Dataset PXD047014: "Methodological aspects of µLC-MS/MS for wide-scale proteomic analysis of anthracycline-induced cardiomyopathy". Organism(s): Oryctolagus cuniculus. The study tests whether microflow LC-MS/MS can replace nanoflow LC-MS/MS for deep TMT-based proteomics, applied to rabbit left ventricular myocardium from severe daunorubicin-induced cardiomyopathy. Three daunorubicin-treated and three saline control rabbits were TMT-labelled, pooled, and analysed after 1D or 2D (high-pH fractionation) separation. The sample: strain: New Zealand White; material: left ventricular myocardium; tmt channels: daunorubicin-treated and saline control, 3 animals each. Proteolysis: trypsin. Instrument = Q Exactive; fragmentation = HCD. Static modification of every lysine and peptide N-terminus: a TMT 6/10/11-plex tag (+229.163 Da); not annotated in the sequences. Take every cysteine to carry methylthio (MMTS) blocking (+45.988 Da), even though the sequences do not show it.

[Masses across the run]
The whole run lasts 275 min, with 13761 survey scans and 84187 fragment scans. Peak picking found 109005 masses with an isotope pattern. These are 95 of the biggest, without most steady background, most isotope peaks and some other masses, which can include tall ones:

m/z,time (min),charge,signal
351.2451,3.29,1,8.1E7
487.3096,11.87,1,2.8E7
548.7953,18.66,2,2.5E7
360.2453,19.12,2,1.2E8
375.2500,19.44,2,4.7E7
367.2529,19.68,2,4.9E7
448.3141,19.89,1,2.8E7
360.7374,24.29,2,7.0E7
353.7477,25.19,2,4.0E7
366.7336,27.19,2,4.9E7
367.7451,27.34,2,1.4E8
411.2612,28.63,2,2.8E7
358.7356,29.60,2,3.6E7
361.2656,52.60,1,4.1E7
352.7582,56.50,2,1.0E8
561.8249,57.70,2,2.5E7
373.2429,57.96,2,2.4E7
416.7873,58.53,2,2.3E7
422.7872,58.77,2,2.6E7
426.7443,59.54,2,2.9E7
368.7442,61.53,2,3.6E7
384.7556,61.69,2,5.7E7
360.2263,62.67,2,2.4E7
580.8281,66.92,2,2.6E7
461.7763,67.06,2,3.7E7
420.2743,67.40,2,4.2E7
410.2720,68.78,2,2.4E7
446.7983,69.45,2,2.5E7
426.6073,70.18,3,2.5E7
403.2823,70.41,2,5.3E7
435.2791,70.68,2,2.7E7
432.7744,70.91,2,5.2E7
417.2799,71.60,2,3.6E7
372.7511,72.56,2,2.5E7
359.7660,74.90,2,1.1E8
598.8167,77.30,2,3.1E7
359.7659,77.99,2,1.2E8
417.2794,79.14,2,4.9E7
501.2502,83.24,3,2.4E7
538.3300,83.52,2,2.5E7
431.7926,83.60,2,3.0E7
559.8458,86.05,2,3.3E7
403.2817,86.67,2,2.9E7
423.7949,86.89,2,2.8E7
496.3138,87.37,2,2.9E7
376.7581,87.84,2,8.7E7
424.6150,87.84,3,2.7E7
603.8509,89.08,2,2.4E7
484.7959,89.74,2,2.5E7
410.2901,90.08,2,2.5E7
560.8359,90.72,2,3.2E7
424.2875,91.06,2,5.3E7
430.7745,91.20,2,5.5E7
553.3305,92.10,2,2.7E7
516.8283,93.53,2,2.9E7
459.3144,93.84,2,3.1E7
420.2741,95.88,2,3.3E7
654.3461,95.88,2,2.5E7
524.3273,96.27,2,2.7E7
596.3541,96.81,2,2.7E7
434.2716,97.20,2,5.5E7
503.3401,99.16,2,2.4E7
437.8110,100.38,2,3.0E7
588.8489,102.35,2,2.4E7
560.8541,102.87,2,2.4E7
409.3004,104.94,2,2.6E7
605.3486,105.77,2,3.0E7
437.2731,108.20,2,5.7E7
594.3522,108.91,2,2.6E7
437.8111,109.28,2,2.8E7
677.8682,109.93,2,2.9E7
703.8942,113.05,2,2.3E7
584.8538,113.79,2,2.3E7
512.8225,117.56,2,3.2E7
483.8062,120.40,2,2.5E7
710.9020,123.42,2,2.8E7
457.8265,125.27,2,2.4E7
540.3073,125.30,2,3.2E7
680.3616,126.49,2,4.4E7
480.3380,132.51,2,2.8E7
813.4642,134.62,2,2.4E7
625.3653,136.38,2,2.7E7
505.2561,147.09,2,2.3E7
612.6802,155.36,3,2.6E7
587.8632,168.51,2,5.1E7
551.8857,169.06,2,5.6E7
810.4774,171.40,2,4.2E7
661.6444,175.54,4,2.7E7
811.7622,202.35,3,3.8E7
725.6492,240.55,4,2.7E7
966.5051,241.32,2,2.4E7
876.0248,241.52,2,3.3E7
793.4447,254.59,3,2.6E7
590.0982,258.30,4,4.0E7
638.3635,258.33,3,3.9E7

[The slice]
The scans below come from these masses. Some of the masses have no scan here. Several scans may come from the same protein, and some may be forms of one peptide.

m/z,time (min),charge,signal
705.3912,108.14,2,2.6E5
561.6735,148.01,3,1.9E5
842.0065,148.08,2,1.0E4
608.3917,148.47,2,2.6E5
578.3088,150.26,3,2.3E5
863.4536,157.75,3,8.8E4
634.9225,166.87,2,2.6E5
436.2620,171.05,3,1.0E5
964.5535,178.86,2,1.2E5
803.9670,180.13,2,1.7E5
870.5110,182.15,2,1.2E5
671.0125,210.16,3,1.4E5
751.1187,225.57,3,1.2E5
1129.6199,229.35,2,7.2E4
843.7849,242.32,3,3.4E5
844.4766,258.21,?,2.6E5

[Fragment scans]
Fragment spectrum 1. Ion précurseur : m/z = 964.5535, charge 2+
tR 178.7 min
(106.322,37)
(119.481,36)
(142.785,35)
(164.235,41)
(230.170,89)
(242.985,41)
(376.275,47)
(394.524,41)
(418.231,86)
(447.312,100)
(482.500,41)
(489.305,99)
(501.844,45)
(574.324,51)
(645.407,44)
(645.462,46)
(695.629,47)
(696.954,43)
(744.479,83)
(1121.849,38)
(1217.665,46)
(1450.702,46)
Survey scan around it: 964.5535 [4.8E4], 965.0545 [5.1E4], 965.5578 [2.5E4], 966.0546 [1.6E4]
Peak identities:
376.275	y1
447.312	y2
744.479	y5
418.231	b2
574.324	b4
489.305	a3
230.170	intact tag
Best hit: MGVGPPLDSTPTVAK - good

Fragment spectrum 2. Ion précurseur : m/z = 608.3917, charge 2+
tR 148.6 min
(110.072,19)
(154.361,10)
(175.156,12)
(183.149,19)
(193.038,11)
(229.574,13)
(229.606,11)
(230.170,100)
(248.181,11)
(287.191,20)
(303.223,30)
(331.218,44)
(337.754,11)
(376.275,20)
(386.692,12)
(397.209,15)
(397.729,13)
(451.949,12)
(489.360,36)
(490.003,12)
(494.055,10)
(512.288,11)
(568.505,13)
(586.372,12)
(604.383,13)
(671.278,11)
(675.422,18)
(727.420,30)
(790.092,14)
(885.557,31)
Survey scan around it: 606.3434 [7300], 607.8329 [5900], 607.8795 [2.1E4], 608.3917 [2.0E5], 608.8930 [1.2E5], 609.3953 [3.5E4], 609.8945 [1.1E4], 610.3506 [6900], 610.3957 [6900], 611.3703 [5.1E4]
Peak identities:
376.275	y1
489.360	y2
604.383	y3
675.422	y4
885.557	y6
331.218	b1
727.420	b5
586.372	y3-H2O
303.223	a1
397.209	int PIAD
230.170	intact tag
Best hit: TPIADLK - good

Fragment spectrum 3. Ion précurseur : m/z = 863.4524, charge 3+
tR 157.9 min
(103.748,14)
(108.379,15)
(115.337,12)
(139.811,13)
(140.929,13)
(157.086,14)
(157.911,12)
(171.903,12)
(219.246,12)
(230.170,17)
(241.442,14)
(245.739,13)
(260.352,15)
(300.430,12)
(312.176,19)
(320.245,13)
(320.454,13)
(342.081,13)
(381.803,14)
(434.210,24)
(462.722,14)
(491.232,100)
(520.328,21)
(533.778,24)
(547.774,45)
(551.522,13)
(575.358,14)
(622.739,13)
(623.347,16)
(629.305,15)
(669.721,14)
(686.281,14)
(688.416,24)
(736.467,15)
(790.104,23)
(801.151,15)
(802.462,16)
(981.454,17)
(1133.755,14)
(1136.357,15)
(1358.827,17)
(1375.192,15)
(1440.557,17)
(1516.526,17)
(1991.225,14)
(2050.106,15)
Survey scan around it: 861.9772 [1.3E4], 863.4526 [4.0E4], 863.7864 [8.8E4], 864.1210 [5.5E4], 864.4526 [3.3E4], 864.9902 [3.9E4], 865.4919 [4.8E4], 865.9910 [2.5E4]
Peak identities:
520.328	y3
688.416	y5
802.462	y6
623.347	b4
312.176	b4(2+)
434.210	b6(2+)
462.722	b7(2+)
981.454	b8
491.232	b8(2+)
547.774	b9(2+)
629.305	b10(2+)
230.170	intact tag
Best hit: NAAHEDGGIYSLTVENPAGSK - good

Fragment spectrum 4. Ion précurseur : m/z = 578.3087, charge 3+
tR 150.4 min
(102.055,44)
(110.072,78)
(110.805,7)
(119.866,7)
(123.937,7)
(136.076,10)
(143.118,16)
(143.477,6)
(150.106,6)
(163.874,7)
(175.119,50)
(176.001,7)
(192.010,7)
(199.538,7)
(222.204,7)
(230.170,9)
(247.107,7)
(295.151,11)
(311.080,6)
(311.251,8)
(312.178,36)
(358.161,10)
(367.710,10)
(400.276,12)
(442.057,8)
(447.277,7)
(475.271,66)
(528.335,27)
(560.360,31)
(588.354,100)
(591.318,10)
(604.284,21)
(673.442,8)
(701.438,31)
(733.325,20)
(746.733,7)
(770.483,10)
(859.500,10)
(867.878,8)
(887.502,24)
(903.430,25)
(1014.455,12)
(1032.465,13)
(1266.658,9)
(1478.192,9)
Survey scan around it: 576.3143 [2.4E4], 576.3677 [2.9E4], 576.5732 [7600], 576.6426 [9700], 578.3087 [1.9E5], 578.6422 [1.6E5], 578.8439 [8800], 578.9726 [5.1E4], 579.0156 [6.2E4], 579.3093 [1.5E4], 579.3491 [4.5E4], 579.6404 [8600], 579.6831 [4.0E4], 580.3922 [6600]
Peak identities:
175.119	y1
312.178	y2
604.284	y4
733.325	y5
903.430	y7
1032.465	y8
475.271	b3
588.354	b4
701.438	b5
887.502	b7
295.151	y2-NH3
358.161	y5-H2O(2+)
1014.455	y8-H2O
447.277	a3
560.360	a4
673.442	a5
102.055	immonium E
110.072	immonium H
136.076	immonium Y
230.170	intact tag
Best hit: STGLIEGLEYEHR - firm

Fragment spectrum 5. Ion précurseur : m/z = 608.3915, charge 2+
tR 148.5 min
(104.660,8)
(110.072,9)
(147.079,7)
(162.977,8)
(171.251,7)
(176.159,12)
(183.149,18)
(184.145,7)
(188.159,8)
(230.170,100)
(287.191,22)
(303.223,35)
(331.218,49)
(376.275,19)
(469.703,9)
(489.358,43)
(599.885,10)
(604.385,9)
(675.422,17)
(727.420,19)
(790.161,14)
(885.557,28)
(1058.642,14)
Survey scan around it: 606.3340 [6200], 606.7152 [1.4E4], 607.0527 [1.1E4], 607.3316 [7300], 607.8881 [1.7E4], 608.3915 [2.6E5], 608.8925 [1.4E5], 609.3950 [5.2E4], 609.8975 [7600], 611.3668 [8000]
The same precursor as scan 2 and at about the same time. The peaks in common include that scan's b1, b5, y1, y2, y3, y4 and y6.
Peak identities:
376.275	y1
489.358	y2
604.385	y3
675.422	y4
885.557	y6
331.218	b1
727.420	b5
303.223	a1
230.170	intact tag
Best hit: TPIADLK - good

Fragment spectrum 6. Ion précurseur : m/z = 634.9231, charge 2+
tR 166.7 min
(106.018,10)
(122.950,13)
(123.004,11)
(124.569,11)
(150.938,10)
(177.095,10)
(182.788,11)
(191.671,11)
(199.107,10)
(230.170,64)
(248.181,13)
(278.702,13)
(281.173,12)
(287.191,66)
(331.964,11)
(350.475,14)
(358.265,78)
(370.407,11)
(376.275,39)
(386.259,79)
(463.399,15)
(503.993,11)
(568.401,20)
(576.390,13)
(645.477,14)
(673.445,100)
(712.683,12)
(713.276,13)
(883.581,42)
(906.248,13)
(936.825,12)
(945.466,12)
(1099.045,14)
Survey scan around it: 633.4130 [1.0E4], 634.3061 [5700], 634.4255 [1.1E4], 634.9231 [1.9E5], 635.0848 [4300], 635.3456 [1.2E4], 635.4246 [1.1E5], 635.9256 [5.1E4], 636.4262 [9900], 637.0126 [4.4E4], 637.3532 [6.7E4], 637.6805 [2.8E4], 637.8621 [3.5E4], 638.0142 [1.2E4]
Peak identities:
376.275	y1
576.390	y3
673.445	y4
883.581	y6
287.191	b1
386.259	b2
358.265	a2
199.107	int PT
230.170	intact tag
Best hit: GVPIPTVK - firm

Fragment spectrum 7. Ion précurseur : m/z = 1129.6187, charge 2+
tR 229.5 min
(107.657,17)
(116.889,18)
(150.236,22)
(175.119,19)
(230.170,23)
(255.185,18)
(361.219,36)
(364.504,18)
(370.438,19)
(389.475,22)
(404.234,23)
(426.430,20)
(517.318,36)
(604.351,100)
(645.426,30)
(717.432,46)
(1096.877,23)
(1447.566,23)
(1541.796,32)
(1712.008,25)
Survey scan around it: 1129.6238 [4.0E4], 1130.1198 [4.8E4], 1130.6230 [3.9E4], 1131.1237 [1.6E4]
Peak identities:
175.119	y1
361.219	y3
1541.796	y14
404.234	b2
517.318	b3
604.351	b4
717.432	b5
230.170	intact tag
Best hit: SSISIPGPPETLQVFDVSR - good

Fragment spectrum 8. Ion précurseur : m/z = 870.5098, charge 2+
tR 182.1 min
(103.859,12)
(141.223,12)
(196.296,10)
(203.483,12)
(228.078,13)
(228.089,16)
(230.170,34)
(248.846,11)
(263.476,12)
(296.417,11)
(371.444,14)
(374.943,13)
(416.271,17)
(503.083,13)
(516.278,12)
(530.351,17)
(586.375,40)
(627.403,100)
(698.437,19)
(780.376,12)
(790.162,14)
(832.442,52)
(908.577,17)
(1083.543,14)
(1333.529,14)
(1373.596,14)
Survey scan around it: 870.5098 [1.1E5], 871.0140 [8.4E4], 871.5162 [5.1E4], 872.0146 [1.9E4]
Peak identities:
530.351	y3
627.403	y4
698.437	y5
908.577	y7
416.271	b2
586.375	b4
832.442	b6
230.170	intact tag
Best hit: SVVAMDPIAPPGK - firm

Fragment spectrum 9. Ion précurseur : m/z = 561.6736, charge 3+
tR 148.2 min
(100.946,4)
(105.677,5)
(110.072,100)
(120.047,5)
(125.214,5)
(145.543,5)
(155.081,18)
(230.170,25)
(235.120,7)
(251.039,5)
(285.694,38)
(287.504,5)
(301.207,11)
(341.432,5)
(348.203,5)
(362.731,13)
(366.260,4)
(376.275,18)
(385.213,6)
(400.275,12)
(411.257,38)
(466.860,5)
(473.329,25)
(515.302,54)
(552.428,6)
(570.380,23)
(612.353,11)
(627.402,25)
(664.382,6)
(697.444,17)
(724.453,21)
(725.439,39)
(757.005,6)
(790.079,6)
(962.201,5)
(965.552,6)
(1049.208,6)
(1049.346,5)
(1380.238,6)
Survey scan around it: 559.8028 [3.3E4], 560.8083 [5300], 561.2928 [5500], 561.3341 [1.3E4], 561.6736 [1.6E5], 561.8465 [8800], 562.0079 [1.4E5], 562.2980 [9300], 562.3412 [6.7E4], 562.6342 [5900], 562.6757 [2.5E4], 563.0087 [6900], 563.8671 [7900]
Peak identities:
376.275	y1
473.329	y2
570.380	y3
285.694	y3(2+)
627.402	y4
724.453	y5
362.731	y5(2+)
411.257	y6(2+)
301.207	b1
400.275	b2
515.302	b3
612.353	b4
725.439	b5
697.444	a5
155.081	int PG
235.120	int HP
348.203	int PLH
110.072	immonium H
230.170	intact tag
Best hit: AVDPLHPPGPPK - firm

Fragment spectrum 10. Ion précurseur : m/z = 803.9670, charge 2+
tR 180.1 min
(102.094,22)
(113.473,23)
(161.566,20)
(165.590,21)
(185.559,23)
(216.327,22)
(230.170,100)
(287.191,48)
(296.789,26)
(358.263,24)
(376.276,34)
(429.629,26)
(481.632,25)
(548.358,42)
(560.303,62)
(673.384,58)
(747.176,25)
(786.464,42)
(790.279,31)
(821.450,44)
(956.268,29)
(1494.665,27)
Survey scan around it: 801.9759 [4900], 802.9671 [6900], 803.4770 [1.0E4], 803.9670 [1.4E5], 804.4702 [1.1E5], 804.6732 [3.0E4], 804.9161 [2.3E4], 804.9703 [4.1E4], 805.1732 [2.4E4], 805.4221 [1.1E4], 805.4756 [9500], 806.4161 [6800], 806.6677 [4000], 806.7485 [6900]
Peak identities:
376.276	y1
548.358	y3
821.450	y6
287.191	b1
560.303	b3
673.384	b4
786.464	b5
358.263	y1-H2O
230.170	intact tag
Best hit: GWSIIASDATK - good

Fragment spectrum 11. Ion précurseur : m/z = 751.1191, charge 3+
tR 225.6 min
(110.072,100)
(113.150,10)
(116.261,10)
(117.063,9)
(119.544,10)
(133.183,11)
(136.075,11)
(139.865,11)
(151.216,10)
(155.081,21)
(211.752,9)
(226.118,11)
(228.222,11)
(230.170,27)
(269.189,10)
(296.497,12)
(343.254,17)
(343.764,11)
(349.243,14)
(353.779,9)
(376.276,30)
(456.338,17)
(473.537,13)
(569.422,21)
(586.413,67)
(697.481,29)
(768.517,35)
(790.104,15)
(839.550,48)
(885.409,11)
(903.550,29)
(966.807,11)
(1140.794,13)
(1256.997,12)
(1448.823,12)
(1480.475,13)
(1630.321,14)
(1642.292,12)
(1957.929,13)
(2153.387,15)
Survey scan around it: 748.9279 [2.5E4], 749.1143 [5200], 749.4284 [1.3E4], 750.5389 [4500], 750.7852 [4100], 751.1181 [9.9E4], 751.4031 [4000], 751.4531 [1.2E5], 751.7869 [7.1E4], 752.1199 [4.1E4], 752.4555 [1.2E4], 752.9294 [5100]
Peak identities:
376.276	y1
586.413	y3
903.550	y6
343.254	b1
456.338	b2
569.422	b3
697.481	b4
768.517	b5
839.550	b6
155.081	int PG
226.118	int PQ
110.072	immonium H
136.075	immonium Y
230.170	intact tag
Best hit: LLLQAAPQFHPGYPLK - firm

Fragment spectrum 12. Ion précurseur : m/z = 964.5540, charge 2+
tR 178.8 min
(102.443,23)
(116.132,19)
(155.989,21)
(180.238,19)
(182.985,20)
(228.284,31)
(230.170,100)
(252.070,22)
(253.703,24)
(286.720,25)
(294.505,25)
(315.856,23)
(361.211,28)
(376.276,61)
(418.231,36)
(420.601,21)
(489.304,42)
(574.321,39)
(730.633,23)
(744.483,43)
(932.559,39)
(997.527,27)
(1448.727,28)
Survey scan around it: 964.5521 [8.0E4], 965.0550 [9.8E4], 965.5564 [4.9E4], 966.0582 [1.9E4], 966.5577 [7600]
Same precursor as scan 1 and at about the same time. Recurring here: scan 1's b2, b4, y1 and y5.
Peak identities:
376.276	y1
744.483	y5
932.559	y7
361.211	b1
418.231	b2
574.321	b4
489.304	a3
230.170	intact tag
Best hit: MGVGPPLDSTPTVAK - good

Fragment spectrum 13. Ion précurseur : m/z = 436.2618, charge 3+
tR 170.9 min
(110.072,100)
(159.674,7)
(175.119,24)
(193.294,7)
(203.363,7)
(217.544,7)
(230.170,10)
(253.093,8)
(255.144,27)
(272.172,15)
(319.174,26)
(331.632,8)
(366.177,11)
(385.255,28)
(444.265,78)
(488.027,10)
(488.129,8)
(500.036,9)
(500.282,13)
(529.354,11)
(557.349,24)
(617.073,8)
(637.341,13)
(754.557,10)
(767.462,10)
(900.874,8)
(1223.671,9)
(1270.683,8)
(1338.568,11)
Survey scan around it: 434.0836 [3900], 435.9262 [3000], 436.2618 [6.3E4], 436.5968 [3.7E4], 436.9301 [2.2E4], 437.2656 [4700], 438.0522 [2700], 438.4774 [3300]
Peak identities:
175.119	y1
272.172	y2
385.255	y3
500.282	y4
637.341	y5
319.174	y5(2+)
444.265	b2
557.349	b3
255.144	y2-NH3
529.354	a3
253.093	int HD
366.177	int IHD
110.072	immonium H
230.170	intact tag
Best hit: VDLIHDLPR - firm

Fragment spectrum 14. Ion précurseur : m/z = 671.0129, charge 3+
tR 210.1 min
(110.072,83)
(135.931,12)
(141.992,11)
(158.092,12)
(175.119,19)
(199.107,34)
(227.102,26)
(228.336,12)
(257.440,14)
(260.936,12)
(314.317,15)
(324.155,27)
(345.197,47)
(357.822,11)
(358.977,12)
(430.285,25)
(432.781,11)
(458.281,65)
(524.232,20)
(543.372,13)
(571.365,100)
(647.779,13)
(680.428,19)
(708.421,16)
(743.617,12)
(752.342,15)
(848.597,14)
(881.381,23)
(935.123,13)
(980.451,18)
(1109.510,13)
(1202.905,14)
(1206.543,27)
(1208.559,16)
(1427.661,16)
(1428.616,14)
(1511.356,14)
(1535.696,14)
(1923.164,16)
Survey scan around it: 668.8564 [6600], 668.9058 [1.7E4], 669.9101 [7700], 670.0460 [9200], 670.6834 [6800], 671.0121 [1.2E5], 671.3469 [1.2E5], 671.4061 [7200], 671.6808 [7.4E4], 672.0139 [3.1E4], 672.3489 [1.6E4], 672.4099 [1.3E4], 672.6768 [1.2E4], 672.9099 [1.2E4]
Peak identities:
175.119	y1
524.232	y4
752.342	y6
881.381	y7
980.451	y8
1206.543	y10
345.197	b1
458.281	b2
571.365	b3
708.421	b4
158.092	y1-NH3
430.285	a2
543.372	a3
680.428	a4
199.107	int PE-CO
227.102	int PE
324.155	int PPE
110.072	immonium H
Best hit: DILHPPEVELDVTCR - firm

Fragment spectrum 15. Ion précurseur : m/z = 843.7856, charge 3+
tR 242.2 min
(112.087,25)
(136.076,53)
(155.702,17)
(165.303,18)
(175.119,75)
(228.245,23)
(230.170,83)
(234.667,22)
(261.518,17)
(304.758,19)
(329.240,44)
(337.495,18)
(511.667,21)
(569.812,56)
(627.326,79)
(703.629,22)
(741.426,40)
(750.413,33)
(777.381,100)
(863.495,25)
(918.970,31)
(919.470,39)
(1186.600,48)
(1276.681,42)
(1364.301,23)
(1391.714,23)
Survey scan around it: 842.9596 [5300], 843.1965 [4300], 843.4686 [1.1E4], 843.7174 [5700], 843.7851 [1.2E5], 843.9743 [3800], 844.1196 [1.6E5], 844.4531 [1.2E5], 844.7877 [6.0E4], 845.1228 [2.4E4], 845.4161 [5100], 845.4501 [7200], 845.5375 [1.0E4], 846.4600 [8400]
Peak identities:
175.119	y1
750.413	y6
863.495	y7
1276.681	y12
1391.714	y13
329.240	b1
569.812	b8(2+)
627.326	b9(2+)
777.381	b13(2+)
918.970	b16(2+)
741.426	b4-NH3
112.087	immonium R-NH3
136.076	immonium Y
230.170	intact tag
919.470	b16(2+) 13C
Best hit: VSWRPPADDGGADILGYILER - good

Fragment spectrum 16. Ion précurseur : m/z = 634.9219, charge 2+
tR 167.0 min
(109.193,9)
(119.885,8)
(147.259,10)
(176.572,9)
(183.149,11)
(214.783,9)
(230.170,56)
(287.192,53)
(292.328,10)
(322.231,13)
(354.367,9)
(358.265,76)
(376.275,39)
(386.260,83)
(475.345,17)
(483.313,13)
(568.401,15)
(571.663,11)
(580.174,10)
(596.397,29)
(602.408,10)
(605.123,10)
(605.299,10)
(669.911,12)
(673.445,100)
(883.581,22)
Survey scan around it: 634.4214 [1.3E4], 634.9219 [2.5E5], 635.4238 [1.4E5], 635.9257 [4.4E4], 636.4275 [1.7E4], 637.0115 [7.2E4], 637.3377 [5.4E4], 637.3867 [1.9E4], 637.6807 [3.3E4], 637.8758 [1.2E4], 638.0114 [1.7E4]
Same precursor as scan 6 and at about the same time. Shared peaks include scan 6's b1, b2, y1, y4 and y6.
Peak identities:
376.275	y1
475.345	y2
673.445	y4
883.581	y6
287.192	b1
386.260	b2
483.313	b3
596.397	b4
358.265	a2
568.401	a4
230.170	intact tag
Best hit: GVPIPTVK - firm

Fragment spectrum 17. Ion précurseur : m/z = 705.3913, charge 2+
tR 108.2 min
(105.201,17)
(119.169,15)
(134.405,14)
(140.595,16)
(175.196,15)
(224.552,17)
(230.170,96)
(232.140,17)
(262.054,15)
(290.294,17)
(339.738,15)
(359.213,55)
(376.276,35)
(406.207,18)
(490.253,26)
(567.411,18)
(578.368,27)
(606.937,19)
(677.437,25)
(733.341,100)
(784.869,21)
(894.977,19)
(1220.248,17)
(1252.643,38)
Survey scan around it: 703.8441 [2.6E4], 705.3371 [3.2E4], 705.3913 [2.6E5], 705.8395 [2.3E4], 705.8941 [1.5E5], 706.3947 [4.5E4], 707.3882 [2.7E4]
Peak identities:
376.276	y1
578.368	y3
677.437	y4
359.213	b1
490.253	b2
733.341	b4
230.170	intact tag
Best hit: EMQDVTTK - good

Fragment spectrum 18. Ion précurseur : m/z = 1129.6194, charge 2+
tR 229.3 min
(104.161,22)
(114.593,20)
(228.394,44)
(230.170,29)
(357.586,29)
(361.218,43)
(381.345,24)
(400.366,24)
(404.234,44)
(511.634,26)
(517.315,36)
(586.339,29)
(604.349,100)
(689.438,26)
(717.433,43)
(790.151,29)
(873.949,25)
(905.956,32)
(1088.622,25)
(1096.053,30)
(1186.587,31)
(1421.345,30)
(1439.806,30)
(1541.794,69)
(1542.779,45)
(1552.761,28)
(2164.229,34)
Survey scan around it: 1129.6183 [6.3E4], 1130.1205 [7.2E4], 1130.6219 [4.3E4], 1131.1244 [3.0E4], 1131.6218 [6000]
Same precursor as scan 7 and at about the same time. The peaks in common include that scan's b2, b3, b4, b5, y3 and y14.
Peak identities:
361.218	y3
1541.794	y14
404.234	b2
517.315	b3
604.349	b4
717.433	b5
586.339	b4-H2O
689.438	a5
230.170	intact tag
Best hit: SSISIPGPPETLQVFDVSR - good

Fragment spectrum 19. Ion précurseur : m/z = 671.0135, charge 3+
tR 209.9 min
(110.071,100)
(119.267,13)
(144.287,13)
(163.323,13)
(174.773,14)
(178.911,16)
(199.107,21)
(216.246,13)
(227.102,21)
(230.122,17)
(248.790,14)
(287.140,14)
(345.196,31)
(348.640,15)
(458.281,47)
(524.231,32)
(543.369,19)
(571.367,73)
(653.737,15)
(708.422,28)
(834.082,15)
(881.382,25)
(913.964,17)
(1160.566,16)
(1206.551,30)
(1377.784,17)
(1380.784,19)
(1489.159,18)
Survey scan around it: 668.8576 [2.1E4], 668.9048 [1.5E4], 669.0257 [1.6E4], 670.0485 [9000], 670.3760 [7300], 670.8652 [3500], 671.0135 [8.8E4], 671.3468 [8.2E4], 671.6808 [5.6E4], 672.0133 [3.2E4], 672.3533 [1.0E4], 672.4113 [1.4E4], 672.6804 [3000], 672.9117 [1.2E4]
Same precursor as scan 14 and at about the same time. The peaks in common include that scan's b1, b2, b3, b4, y4, y7 and y10.
Peak identities:
524.231	y4
881.382	y7
1206.551	y10
345.196	b1
458.281	b2
571.367	b3
708.422	b4
543.369	a3
199.107	int PE-CO
227.102	int PE
110.071	immonium H
Best hit: DILHPPEVELDVTCR - firm

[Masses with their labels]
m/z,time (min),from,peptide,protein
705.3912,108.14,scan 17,EMQDVTTK,Titin (A0A5F9CAU8)
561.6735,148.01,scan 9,AVDPLHPPGPPK,Titin (A0A5F9CAU8)
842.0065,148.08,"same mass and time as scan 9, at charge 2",AVDPLHPPGPPK,Titin (A0A5F9CAU8)
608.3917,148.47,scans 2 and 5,TPIADLK,Titin (A0A5F9CAU8)
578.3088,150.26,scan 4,STGLIEGLEYEHR,Titin (A0A5F9CAU8)
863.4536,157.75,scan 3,NAAHEDGGIYSLTVENPAGSK,Titin (A0A5F9CAU8)
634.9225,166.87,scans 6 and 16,GVPIPTVK,Titin (A0A5F9CAU8)
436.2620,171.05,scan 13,VDLIHDLPR,Titin (A0A5F9CAU8)
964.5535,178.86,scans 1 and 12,MGVGPPLDSTPTVAK,Titin (A0A5F9CAU8)
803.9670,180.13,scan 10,GWSIIASDATK,Titin (A0A5F9CAU8)
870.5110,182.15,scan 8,SVVAMDPIAPPGK,Titin (A0A5F9CAU8)
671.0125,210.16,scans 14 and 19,DILHPPEVELDVTCR,Titin (A0A5F9CAU8)
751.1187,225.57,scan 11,LLLQAAPQFHPGYPLK,Titin (A0A5F9CAU8)
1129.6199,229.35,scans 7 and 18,SSISIPGPPETLQVFDVSR,Titin (A0A5F9CAU8)
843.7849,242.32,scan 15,VSWRPPADDGGADILGYILER,Titin (A0A5F9CAU8)
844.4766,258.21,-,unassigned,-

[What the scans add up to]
- Scans 1, 2, 3, 4, 5, 6, 7, 8, 9, 10, 11, 12, 13, 14, 15, 16, 17, 18 and 19: 14 peptides of Titin (A0A5F9CAU8). These scans cover residues 55-75, 180-191, 313-320, 461-475, 532-538, 678-692, 732-740, 824-834, 1769-1787, 1835-1847, 1865-1877, 2089-2109, 2380-2387 and 2462-2477 of its 2737 residues.